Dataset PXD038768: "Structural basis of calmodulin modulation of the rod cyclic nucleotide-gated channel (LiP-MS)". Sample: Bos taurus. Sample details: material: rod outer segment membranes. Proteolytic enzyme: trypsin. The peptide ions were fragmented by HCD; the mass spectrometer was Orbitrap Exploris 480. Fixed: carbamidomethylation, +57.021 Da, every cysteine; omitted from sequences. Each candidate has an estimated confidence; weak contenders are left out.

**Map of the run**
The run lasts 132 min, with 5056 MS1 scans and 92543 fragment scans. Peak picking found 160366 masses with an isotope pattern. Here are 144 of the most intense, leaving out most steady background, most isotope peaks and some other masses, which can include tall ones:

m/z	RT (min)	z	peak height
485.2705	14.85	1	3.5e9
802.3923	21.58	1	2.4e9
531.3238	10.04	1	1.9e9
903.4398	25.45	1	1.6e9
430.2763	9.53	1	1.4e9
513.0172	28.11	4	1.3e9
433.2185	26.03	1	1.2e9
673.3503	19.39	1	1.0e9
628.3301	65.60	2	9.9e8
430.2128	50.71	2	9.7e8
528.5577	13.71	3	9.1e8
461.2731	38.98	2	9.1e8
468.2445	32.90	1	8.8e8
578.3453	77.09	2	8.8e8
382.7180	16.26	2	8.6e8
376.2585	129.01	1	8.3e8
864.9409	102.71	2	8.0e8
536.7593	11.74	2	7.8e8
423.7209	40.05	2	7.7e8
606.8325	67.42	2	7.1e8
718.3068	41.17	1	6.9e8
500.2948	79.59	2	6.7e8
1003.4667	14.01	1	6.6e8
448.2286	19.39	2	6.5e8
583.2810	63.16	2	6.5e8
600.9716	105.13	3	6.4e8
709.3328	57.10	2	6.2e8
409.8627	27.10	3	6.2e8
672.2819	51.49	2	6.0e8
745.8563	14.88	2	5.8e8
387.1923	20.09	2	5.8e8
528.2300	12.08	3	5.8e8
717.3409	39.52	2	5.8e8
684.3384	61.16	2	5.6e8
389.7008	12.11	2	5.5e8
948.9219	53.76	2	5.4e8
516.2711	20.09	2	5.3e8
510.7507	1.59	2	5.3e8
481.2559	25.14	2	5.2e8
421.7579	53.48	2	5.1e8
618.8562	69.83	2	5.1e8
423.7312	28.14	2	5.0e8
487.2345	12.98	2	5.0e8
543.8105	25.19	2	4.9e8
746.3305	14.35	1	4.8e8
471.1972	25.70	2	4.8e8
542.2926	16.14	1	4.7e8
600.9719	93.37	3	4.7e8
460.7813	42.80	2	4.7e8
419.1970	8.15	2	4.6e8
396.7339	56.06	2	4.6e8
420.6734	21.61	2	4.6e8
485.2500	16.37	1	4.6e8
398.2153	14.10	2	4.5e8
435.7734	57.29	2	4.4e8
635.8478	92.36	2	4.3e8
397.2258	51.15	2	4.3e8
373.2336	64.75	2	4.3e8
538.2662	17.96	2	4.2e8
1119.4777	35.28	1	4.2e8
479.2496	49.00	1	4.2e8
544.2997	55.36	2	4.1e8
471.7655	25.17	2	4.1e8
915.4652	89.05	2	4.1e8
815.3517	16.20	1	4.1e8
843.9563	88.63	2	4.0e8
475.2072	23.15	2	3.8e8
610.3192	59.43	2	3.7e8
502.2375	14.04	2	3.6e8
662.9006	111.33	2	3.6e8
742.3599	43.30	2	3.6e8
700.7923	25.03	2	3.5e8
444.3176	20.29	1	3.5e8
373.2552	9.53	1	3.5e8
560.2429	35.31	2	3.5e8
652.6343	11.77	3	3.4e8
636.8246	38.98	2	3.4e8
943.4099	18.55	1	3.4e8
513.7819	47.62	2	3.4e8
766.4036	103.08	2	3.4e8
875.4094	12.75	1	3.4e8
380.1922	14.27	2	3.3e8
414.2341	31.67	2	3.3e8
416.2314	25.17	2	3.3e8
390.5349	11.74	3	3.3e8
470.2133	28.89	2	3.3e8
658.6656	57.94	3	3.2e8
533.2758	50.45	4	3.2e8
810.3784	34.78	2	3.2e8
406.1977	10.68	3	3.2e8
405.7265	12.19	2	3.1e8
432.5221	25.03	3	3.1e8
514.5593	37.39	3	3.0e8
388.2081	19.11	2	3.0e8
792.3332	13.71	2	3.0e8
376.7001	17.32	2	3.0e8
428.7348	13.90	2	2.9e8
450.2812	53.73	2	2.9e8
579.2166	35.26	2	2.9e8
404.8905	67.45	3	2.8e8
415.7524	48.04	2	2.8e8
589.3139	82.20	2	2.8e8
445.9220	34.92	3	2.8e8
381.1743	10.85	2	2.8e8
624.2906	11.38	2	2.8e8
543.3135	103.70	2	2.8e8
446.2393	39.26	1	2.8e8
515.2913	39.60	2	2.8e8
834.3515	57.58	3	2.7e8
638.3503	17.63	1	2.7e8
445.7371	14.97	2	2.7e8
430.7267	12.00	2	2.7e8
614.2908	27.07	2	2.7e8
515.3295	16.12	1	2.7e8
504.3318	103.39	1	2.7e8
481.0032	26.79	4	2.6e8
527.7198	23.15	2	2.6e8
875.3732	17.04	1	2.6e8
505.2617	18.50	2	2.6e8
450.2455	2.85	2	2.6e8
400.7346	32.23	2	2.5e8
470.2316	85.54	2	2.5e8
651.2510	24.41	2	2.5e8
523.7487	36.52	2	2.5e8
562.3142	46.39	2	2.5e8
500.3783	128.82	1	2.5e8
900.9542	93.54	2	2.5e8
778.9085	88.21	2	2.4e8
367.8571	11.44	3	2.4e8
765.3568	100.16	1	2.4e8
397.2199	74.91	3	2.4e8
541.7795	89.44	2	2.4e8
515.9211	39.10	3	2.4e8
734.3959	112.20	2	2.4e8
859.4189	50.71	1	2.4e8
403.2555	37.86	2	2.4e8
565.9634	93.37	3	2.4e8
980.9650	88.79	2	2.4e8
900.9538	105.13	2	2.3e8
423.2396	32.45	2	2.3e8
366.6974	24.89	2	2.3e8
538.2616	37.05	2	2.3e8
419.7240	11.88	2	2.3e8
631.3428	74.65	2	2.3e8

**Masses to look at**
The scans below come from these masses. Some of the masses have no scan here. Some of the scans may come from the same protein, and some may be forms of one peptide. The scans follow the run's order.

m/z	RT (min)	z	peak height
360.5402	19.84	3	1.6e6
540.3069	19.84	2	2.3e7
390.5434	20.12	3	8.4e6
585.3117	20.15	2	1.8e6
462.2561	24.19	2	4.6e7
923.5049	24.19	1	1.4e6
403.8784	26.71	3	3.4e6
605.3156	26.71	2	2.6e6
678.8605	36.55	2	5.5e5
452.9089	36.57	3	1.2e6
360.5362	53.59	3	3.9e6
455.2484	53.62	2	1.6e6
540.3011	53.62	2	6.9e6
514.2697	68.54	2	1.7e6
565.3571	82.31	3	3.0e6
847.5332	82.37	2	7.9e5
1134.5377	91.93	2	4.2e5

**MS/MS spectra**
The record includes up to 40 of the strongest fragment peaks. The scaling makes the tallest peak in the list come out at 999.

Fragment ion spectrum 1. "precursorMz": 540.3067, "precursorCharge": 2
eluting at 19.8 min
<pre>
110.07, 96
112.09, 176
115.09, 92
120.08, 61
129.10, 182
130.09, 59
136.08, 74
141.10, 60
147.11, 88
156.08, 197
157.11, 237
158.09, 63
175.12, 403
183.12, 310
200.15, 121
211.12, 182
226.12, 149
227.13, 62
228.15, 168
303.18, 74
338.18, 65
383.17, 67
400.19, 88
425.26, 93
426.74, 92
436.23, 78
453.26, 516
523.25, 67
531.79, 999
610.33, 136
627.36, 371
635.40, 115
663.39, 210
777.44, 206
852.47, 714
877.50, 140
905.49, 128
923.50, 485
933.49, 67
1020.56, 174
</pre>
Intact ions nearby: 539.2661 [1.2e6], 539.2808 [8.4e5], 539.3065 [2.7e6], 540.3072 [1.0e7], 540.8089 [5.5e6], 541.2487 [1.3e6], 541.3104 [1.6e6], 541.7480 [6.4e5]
Rank 1: RAPQPLNQR
Posterior probability: 0.99
Peak labels:
<pre>
110.07, 96 "unknown"
112.09, 176 "imm(R-NH3)"
115.09, 92 "unknown"
120.08, 61 "unknown"
129.10, 182 "unknown"
130.09, 59 "unknown"
136.08, 74 "unknown"
141.10, 60 "unknown"
147.11, 88 "unknown"
156.08, 197 "unknown"
157.11, 237 "y1-H2O"
158.09, 63 "y1-NH3"
175.12, 403 "y1"
183.12, 310 "unknown"
200.15, 121 "a2"
211.12, 182 "b2-NH3"
226.12, 149 "internal PQ"
227.13, 62 "b4²⁺"
228.15, 168 "b2"
303.18, 74 "y2"
338.18, 65 "unknown"
383.17, 67 "unknown"
400.19, 88 "y3-NH3"
425.26, 93 "a4"
426.74, 92 "y7²⁺"
436.23, 78 "b4-NH3"
453.26, 516 "b4"
523.25, 67 "unknown"
531.79, 999 "prec-NH3²⁺"
610.33, 136 "y5-NH3"
627.36, 371 "y5"
635.40, 115 "a6"
663.39, 210 "b6"
777.44, 206 "b7"
852.47, 714 "y7"
877.50, 140 "a8"
905.49, 128 "b8"
923.50, 485 "y8"
933.49, 67 "unknown"
1020.56, 174 "unknown"
</pre>

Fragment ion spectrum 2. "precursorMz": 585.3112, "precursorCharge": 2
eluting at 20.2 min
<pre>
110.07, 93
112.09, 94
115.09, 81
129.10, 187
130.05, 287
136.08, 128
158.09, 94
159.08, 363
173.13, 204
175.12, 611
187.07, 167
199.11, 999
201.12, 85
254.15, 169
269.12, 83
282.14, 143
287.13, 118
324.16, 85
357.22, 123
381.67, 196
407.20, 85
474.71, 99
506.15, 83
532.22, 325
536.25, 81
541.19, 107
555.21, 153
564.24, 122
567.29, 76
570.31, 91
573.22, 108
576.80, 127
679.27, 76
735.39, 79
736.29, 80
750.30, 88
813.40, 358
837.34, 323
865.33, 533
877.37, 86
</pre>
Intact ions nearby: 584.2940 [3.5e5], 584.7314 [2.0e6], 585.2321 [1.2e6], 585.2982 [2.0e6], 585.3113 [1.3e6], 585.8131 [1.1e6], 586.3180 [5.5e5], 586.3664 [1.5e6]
Rank 1: SIRPGHSPYR
Posterior probability: 0.90
Peak labels:
<pre>
110.07, 93 "imm(H)"
112.09, 94 "imm(R-NH3)"
115.09, 81 "unknown"
129.10, 187 "unknown"
130.05, 287 "unknown"
136.08, 128 "imm(Y)"
158.09, 94 "y1-NH3"
159.08, 363 "unknown"
173.13, 204 "a2"
175.12, 611 "y1"
187.07, 167 "unknown"
199.11, 999 "unknown"
201.12, 85 "b2"
254.15, 169 "unknown"
269.12, 83 "unknown"
282.14, 143 "unknown"
287.13, 118 "unknown"
324.16, 85 "unknown"
357.22, 123 "b3"
381.67, 196 "unknown"
407.20, 85 "y7²⁺"
474.71, 99 "unknown"
506.15, 83 "unknown"
532.22, 325 "unknown"
536.25, 81 "unknown"
541.19, 107 "unknown"
555.21, 153 "unknown"
564.24, 122 "unknown"
567.29, 76 "unknown"
570.31, 91 "unknown"
573.22, 108 "unknown"
576.80, 127 "prec-NH3²⁺"
679.27, 76 "unknown"
735.39, 79 "b7"
736.29, 80 "unknown"
750.30, 88 "unknown"
813.40, 358 "y7"
837.34, 323 "unknown"
865.33, 533 "unknown"
877.37, 86 "unknown"
</pre>

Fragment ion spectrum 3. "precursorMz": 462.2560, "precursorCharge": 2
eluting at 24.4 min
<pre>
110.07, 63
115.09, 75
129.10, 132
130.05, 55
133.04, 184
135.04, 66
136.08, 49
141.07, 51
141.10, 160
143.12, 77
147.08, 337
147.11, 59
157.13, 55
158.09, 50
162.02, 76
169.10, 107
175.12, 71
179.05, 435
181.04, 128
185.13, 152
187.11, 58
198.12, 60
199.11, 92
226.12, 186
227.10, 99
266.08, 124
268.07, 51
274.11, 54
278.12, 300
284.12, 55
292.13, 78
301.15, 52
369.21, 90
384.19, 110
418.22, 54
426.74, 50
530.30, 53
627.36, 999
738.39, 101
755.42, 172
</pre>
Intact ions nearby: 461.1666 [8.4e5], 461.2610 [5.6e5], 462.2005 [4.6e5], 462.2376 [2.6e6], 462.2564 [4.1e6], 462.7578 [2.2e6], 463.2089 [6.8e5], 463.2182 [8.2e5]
Against scan 1, this peptide measures about 156.10 Da lighter. The peaks in common include scan 1's y1, y5 and y7²⁺.
Rank 1: APQPLNQR
Posterior probability: 0.99
Peak labels:
<pre>
110.07, 63 "unknown"
115.09, 75 "unknown"
129.10, 132 "unknown"
130.05, 55 "unknown"
133.04, 184 "unknown"
135.04, 66 "unknown"
136.08, 49 "unknown"
141.07, 51 "unknown"
141.10, 160 "a2"
143.12, 77 "unknown"
147.08, 337 "unknown"
147.11, 59 "unknown"
157.13, 55 "unknown"
158.09, 50 "y1-NH3"
162.02, 76 "unknown"
169.10, 107 "b2"
175.12, 71 "y1"
179.05, 435 "unknown"
181.04, 128 "unknown"
185.13, 152 "unknown"
187.11, 58 "unknown"
198.12, 60 "unknown"
199.11, 92 "unknown"
226.12, 186 "unknown"
227.10, 99 "unknown"
266.08, 124 "unknown"
268.07, 51 "unknown"
274.11, 54 "unknown"
278.12, 300 "unknown"
284.12, 55 "unknown"
292.13, 78 "unknown"
301.15, 52 "unknown"
369.21, 90 "unknown"
384.19, 110 "unknown"
418.22, 54 "y7-NH3²⁺"
426.74, 50 "y7²⁺"
530.30, 53 "y4"
627.36, 999 "y5"
738.39, 101 "y6-NH3"
755.42, 172 "y6"
</pre>

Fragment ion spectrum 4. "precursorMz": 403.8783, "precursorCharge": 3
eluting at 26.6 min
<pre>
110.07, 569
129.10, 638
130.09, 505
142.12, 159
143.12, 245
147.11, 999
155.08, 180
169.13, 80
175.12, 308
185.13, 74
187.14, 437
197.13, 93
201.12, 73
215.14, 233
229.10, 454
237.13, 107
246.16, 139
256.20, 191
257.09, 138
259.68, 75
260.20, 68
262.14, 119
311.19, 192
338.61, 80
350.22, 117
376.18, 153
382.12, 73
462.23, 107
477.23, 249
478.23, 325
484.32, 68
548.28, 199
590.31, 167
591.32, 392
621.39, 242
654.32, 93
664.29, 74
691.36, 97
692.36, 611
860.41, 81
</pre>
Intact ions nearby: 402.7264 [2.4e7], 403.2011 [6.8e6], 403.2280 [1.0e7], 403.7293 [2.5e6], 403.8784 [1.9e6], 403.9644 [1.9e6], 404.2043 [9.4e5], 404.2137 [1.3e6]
Rank 1: LVHPVSDSEAR
Posterior probability: 0.75
Peak labels:
<pre>
110.07, 569 "imm(H)"
129.10, 638 "unknown"
130.09, 505 "unknown"
142.12, 159 "unknown"
143.12, 245 "unknown"
147.11, 999 "unknown"
155.08, 180 "unknown"
169.13, 80 "unknown"
175.12, 308 "y1"
185.13, 74 "unknown"
187.14, 437 "unknown"
197.13, 93 "unknown"
201.12, 73 "unknown"
215.14, 233 "unknown"
229.10, 454 "unknown"
237.13, 107 "unknown"
246.16, 139 "y2"
256.20, 191 "unknown"
257.09, 138 "unknown"
259.68, 75 "unknown"
260.20, 68 "unknown"
262.14, 119 "unknown"
311.19, 192 "unknown"
338.61, 80 "unknown"
350.22, 117 "b3"
376.18, 153 "unknown"
382.12, 73 "unknown"
462.23, 107 "y4"
477.23, 249 "unknown"
478.23, 325 "unknown"
484.32, 68 "unknown"
548.28, 199 "unknown"
590.31, 167 "unknown"
591.32, 392 "unknown"
621.39, 242 "unknown"
654.32, 93 "unknown"
664.29, 74 "y6"
691.36, 97 "unknown"
692.36, 611 "unknown"
860.41, 81 "y8"
</pre>

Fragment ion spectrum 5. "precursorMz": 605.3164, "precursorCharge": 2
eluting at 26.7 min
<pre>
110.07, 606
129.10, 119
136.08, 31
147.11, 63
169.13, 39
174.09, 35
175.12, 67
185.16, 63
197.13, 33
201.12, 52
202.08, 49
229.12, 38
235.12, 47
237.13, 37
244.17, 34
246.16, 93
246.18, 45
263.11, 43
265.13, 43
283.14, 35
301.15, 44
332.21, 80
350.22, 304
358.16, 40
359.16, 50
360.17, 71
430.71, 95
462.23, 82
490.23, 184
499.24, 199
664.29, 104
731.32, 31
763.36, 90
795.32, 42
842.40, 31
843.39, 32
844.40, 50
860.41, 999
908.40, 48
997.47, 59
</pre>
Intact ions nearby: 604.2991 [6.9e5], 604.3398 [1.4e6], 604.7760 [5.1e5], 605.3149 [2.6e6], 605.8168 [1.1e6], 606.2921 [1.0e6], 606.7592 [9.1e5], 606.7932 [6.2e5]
Rank 1: LVHPVSDSEAR
Posterior probability: 0.99
Peak labels:
<pre>
110.07, 606 "imm(H)"
129.10, 119 "unknown"
136.08, 31 "unknown"
147.11, 63 "unknown"
169.13, 39 "internal PV-CO"
174.09, 35 "unknown"
175.12, 67 "y1"
185.16, 63 "a2"
197.13, 33 "internal PV"
201.12, 52 "unknown"
202.08, 49 "unknown"
229.12, 38 "unknown"
235.12, 47 "internal HP"
237.13, 37 "internal VH"
244.17, 34 "unknown"
246.16, 93 "y2"
246.18, 45 "unknown"
263.11, 43 "unknown"
265.13, 43 "unknown"
283.14, 35 "unknown"
301.15, 44 "unknown"
332.21, 80 "b3-H2O"
350.22, 304 "b3"
358.16, 40 "unknown"
359.16, 50 "unknown"
360.17, 71 "unknown"
430.71, 95 "y8²⁺"
462.23, 82 "y4"
490.23, 184 "y9-H2O²⁺"
499.24, 199 "y9²⁺"
664.29, 104 "y6"
731.32, 31 "unknown"
763.36, 90 "y7"
795.32, 42 "unknown"
842.40, 31 "y8-H2O"
843.39, 32 "y8-NH3"
844.40, 50 "unknown"
860.41, 999 "y8"
908.40, 48 "unknown"
997.47, 59 "y9"
</pre>

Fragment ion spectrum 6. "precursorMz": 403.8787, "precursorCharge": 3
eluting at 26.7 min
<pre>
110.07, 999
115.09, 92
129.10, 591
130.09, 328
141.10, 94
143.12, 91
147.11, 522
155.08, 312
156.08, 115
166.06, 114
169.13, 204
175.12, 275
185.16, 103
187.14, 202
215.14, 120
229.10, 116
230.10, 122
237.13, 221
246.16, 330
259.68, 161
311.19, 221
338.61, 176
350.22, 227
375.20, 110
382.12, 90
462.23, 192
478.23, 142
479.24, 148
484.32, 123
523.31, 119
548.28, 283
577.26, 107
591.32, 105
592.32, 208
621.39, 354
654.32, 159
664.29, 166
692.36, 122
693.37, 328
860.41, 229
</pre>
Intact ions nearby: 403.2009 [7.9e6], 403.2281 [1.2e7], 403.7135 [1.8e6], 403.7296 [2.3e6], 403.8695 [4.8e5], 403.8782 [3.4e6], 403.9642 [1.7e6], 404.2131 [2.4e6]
The same neutral mass as scan 5, at another charge and at about the same time. Shared peaks include that scan's b3, y1, y2, y4, y6 and y8.
Rank 1: LVHPVSDSEAR
Posterior probability: 0.99
Peak labels:
<pre>
110.07, 999 "imm(H)"
115.09, 92 "unknown"
129.10, 591 "unknown"
130.09, 328 "unknown"
141.10, 94 "unknown"
143.12, 91 "unknown"
147.11, 522 "unknown"
155.08, 312 "unknown"
156.08, 115 "unknown"
166.06, 114 "unknown"
169.13, 204 "unknown"
175.12, 275 "y1"
185.16, 103 "a2"
187.14, 202 "unknown"
215.14, 120 "unknown"
229.10, 116 "unknown"
230.10, 122 "unknown"
237.13, 221 "unknown"
246.16, 330 "y2"
259.68, 161 "unknown"
311.19, 221 "unknown"
338.61, 176 "unknown"
350.22, 227 "b3"
375.20, 110 "y3"
382.12, 90 "unknown"
462.23, 192 "y4"
478.23, 142 "unknown"
479.24, 148 "unknown"
484.32, 123 "unknown"
523.31, 119 "unknown"
548.28, 283 "unknown"
577.26, 107 "y5"
591.32, 105 "unknown"
592.32, 208 "unknown"
621.39, 354 "unknown"
654.32, 159 "unknown"
664.29, 166 "y6"
692.36, 122 "unknown"
693.37, 328 "unknown"
860.41, 229 "y8"
</pre>

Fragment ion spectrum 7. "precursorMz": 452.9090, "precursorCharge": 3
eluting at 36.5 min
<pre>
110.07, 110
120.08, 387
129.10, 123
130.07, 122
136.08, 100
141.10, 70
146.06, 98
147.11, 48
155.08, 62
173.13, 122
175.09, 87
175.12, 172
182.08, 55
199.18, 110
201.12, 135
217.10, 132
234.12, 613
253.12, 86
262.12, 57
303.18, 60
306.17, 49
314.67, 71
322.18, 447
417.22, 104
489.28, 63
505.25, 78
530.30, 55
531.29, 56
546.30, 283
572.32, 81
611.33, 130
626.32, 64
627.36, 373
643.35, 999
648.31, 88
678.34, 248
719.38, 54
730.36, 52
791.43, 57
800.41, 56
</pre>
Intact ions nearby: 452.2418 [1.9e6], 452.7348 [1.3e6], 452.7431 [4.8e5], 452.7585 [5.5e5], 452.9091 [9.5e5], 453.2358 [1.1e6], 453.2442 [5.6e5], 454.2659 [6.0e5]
Relative to scan 1, the neutral mass is about 277.11 Da heavier. The peaks in common include scan 1's y1, y2 and y5. Shifted by that mass: scan 1's b2 to 505.25 (b4 here), b4 to 730.36 (b6 here).
Rank 1: NYRAPQPLNQR
Posterior probability: 0.99
Peak labels:
<pre>
110.07, 110 "unknown"
120.08, 387 "unknown"
129.10, 123 "unknown"
130.07, 122 "unknown"
136.08, 100 "imm(Y)"
141.10, 70 "unknown"
146.06, 98 "unknown"
147.11, 48 "unknown"
155.08, 62 "unknown"
173.13, 122 "unknown"
175.09, 87 "unknown"
175.12, 172 "y1"
182.08, 55 "unknown"
199.18, 110 "unknown"
201.12, 135 "unknown"
217.10, 132 "unknown"
234.12, 613 "unknown"
253.12, 86 "unknown"
262.12, 57 "unknown"
303.18, 60 "y2"
306.17, 49 "unknown"
314.67, 71 "unknown"
322.18, 447 "unknown"
417.22, 104 "y3"
489.28, 63 "unknown"
505.25, 78 "b4"
530.30, 55 "y4"
531.29, 56 "unknown"
546.30, 283 "unknown"
572.32, 81 "unknown"
611.33, 130 "unknown"
626.32, 64 "unknown"
627.36, 373 "y5"
643.35, 999 "unknown"
648.31, 88 "unknown"
678.34, 248 "unknown"
719.38, 54 "unknown"
730.36, 52 "b6"
791.43, 57 "unknown"
800.41, 56 "unknown"
</pre>

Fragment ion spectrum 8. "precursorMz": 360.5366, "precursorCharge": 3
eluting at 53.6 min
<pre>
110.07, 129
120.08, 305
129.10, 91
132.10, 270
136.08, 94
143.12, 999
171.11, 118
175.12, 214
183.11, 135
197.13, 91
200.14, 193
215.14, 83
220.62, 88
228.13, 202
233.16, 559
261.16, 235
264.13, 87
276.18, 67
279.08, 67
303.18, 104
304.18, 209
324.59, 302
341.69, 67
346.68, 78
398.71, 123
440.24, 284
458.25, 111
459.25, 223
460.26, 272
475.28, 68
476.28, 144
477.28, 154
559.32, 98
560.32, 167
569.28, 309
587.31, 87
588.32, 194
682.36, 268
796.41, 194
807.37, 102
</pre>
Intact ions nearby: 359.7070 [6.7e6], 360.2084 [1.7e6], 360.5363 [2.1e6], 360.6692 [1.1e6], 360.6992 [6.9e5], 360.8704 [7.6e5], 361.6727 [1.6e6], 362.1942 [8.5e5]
Rank 1: GLLNLEHQR
Posterior probability: 0.99
Peak labels:
<pre>
110.07, 129 "imm(H)"
120.08, 305 "unknown"
129.10, 91 "unknown"
132.10, 270 "unknown"
136.08, 94 "unknown"
143.12, 999 "a2"
171.11, 118 "b2"
175.12, 214 "y1"
183.11, 135 "unknown"
197.13, 91 "unknown"
200.14, 193 "unknown"
215.14, 83 "unknown"
220.62, 88 "y3²⁺"
228.13, 202 "unknown"
233.16, 559 "unknown"
261.16, 235 "unknown"
264.13, 87 "unknown"
276.18, 67 "unknown"
279.08, 67 "unknown"
303.18, 104 "y2"
304.18, 209 "unknown"
324.59, 302 "unknown"
341.69, 67 "y5²⁺"
346.68, 78 "unknown"
398.71, 123 "y6²⁺"
440.24, 284 "y3"
458.25, 111 "unknown"
459.25, 223 "unknown"
460.26, 272 "unknown"
475.28, 68 "unknown"
476.28, 144 "unknown"
477.28, 154 "unknown"
559.32, 98 "unknown"
560.32, 167 "unknown"
569.28, 309 "y4"
587.31, 87 "unknown"
588.32, 194 "unknown"
682.36, 268 "y5"
796.41, 194 "y6"
807.37, 102 "unknown"
</pre>

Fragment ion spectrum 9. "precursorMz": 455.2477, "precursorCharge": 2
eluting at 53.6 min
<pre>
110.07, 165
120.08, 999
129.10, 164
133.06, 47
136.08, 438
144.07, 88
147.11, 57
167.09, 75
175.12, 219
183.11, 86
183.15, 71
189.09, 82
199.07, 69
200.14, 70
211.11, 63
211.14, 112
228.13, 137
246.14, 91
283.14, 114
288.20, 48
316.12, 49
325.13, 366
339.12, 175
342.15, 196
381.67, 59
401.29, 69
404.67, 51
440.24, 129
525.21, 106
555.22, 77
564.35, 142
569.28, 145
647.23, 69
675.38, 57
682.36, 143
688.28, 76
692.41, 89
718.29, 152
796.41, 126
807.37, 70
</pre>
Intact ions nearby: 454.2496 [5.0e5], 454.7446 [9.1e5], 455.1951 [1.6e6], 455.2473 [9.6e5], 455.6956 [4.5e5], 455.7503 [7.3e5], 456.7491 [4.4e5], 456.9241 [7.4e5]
Relative to scan 8, this peptide measures about 170.11 Da lighter. The two peak together, so the shorter may have broken off the longer in the ion source. Recurring here: scan 8's y1, y3, y4, y5 and y6.
Rank 1: LNLEHQR
Posterior probability: 0.98
Peak labels:
<pre>
110.07, 165 "imm(H)"
120.08, 999 "unknown"
129.10, 164 "unknown"
133.06, 47 "unknown"
136.08, 438 "unknown"
144.07, 88 "unknown"
147.11, 57 "unknown"
167.09, 75 "unknown"
175.12, 219 "y1"
183.11, 86 "unknown"
183.15, 71 "unknown"
189.09, 82 "unknown"
199.07, 69 "unknown"
200.14, 70 "a2"
211.11, 63 "b2-NH3"
211.14, 112 "unknown"
228.13, 137 "b2"
246.14, 91 "unknown"
283.14, 114 "unknown"
288.20, 48 "unknown"
316.12, 49 "unknown"
325.13, 366 "unknown"
339.12, 175 "unknown"
342.15, 196 "unknown"
381.67, 59 "unknown"
401.29, 69 "unknown"
404.67, 51 "unknown"
440.24, 129 "y3"
525.21, 106 "unknown"
555.22, 77 "unknown"
564.35, 142 "unknown"
569.28, 145 "y4"
647.23, 69 "unknown"
675.38, 57 "unknown"
682.36, 143 "y5"
688.28, 76 "unknown"
692.41, 89 "unknown"
718.29, 152 "unknown"
796.41, 126 "y6"
807.37, 70 "unknown"
</pre>

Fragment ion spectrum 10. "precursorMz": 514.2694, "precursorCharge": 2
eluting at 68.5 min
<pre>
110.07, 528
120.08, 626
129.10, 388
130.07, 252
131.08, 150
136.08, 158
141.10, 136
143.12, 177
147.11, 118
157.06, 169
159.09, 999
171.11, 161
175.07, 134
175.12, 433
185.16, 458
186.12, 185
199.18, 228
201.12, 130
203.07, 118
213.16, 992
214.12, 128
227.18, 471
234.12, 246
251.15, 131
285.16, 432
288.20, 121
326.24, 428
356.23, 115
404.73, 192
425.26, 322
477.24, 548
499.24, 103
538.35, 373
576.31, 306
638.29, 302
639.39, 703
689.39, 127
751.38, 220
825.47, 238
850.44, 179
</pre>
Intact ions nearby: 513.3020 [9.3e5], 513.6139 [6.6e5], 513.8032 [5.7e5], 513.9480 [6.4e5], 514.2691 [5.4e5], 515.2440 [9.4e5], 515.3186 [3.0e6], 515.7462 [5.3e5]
Rank 1: SDWTIHLR
Posterior probability: 0.99
Peak labels:
<pre>
110.07, 528 "imm(H)"
120.08, 626 "unknown"
129.10, 388 "unknown"
130.07, 252 "unknown"
131.08, 150 "unknown"
136.08, 158 "unknown"
141.10, 136 "unknown"
143.12, 177 "unknown"
147.11, 118 "unknown"
157.06, 169 "unknown"
159.09, 999 "imm(W)"
171.11, 161 "unknown"
175.07, 134 "a2"
175.12, 433 "y1"
185.16, 458 "unknown"
186.12, 185 "unknown"
199.18, 228 "unknown"
201.12, 130 "unknown"
203.07, 118 "b2"
213.16, 992 "unknown"
214.12, 128 "unknown"
227.18, 471 "unknown"
234.12, 246 "unknown"
251.15, 131 "unknown"
285.16, 432 "unknown"
288.20, 121 "y2"
326.24, 428 "unknown"
356.23, 115 "unknown"
404.73, 192 "y6-NH3²⁺"
425.26, 322 "y3"
477.24, 548 "unknown"
499.24, 103 "unknown"
538.35, 373 "y4"
576.31, 306 "unknown"
638.29, 302 "unknown"
639.39, 703 "y5"
689.39, 127 "unknown"
751.38, 220 "unknown"
825.47, 238 "y6"
850.44, 179 "unknown"
</pre>

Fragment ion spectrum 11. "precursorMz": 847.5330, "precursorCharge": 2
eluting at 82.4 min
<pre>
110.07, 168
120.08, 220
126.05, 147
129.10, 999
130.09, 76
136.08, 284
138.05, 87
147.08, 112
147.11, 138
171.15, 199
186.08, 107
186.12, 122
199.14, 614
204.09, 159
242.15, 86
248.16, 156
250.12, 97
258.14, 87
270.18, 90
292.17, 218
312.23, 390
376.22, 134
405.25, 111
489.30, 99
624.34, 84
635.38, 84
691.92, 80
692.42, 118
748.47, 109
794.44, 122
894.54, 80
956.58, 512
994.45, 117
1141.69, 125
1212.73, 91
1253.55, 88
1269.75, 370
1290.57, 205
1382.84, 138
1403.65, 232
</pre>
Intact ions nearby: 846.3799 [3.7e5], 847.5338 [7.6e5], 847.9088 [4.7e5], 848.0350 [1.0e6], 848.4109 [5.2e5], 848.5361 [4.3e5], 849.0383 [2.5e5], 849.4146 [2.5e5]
Rank 1: VVIIGAGKPATVVLQTK
Posterior probability: 0.99
Peak labels:
<pre>
110.07, 168 "unknown"
120.08, 220 "unknown"
126.05, 147 "unknown"
129.10, 999 "y1-H2O"
130.09, 76 "y1-NH3"
136.08, 284 "unknown"
138.05, 87 "unknown"
147.08, 112 "unknown"
147.11, 138 "y1"
171.15, 199 "a2"
186.08, 107 "unknown"
186.12, 122 "internal GK"
199.14, 614 "b2"
204.09, 159 "unknown"
242.15, 86 "internal LQ"
248.16, 156 "y2"
250.12, 97 "unknown"
258.14, 87 "unknown"
270.18, 90 "unknown"
292.17, 218 "unknown"
312.23, 390 "b3"
376.22, 134 "y3"
405.25, 111 "unknown"
489.30, 99 "y4"
624.34, 84 "unknown"
635.38, 84 "y13²⁺"
691.92, 80 "y14²⁺"
692.42, 118 "y14²⁺ M+1"
748.47, 109 "y15²⁺"
794.44, 122 "unknown"
894.54, 80 "unknown"
956.58, 512 "y9"
994.45, 117 "unknown"
1141.69, 125 "y11"
1212.73, 91 "y12"
1253.55, 88 "unknown"
1269.75, 370 "y13"
1290.57, 205 "unknown"
1382.84, 138 "y14"
1403.65, 232 "unknown"
</pre>

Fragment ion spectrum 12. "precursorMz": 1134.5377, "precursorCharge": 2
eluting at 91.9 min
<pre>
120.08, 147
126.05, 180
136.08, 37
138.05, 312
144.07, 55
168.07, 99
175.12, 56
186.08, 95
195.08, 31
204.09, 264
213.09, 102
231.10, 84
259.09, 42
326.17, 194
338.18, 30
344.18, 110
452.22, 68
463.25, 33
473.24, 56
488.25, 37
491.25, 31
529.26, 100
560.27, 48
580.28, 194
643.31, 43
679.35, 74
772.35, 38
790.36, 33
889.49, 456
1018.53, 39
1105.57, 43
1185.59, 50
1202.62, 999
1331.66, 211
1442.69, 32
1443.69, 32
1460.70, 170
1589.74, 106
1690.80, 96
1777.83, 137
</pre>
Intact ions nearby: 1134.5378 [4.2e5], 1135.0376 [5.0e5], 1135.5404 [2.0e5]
Rank 1: ETLFSTEEEPSEPLVQNYR
Posterior probability: 0.99
Peak labels:
<pre>
120.08, 147 "imm(F)"
126.05, 180 "unknown"
136.08, 37 "imm(Y)"
138.05, 312 "unknown"
144.07, 55 "unknown"
168.07, 99 "unknown"
175.12, 56 "y1"
186.08, 95 "unknown"
195.08, 31 "unknown"
204.09, 264 "unknown"
213.09, 102 "b2-H2O"
231.10, 84 "b2"
259.09, 42 "internal EE"
326.17, 194 "b3-H2O"
338.18, 30 "y2"
344.18, 110 "b3"
452.22, 68 "y3"
463.25, 33 "a4"
473.24, 56 "b4-H2O"
488.25, 37 "unknown"
491.25, 31 "b4"
529.26, 100 "unknown"
560.27, 48 "b5-H2O"
580.28, 194 "y4"
643.31, 43 "unknown"
679.35, 74 "y5"
772.35, 38 "unknown"
790.36, 33 "b7-H2O"
889.49, 456 "y7"
1018.53, 39 "y8"
1105.57, 43 "y9"
1185.59, 50 "y10-NH3"
1202.62, 999 "y10"
1331.66, 211 "y11"
1442.69, 32 "y12-H2O"
1443.69, 32 "y12-H2O M+1"
1460.70, 170 "y12"
1589.74, 106 "unknown"
1690.80, 96 "y14"
1777.83, 137 "y15"
</pre>

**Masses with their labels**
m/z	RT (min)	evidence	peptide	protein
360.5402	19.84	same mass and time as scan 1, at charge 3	RAPQPLNQR	CA14
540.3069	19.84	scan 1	RAPQPLNQR	CA14
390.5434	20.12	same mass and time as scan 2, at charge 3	SIRPGHSPYR	GANAB
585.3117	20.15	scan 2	SIRPGHSPYR	GANAB
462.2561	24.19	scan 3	APQPLNQR	CA14
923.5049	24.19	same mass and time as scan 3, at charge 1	APQPLNQR	CA14
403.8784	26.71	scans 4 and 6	LVHPVSDSEAR	GANAB
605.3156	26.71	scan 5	LVHPVSDSEAR	GANAB
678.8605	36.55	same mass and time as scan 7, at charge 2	NYRAPQPLNQR	CA14
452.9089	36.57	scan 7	NYRAPQPLNQR	CA14
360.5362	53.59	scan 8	GLLNLEHQR	GANAB
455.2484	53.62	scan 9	LNLEHQR	GANAB
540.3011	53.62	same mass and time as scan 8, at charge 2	GLLNLEHQR	GANAB
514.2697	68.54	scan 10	SDWTIHLR	GANAB
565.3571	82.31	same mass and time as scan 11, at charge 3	VVIIGAGKPATVVLQTK	GANAB
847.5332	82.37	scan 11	VVIIGAGKPATVVLQTK	GANAB
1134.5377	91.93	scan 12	ETLFSTEEEPSEPLVQNYR	CA14

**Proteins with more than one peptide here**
- Scans 1, 3, 7 and 12: 4 peptides of carbonic anhydrase (CA14, E1BHD3). These scans cover residues 246-272 of its 329 residues.
- Scans 2, 5, 6, 8, 9, 10 and 11: 6 peptides of Neutral alpha-glucosidase AB (GANAB, F1N6Y1). These scans cover residues 52-61, 174-182, 775-785, 914-930 and 959-966 of its 966 residues. Scan 4 may belong here too.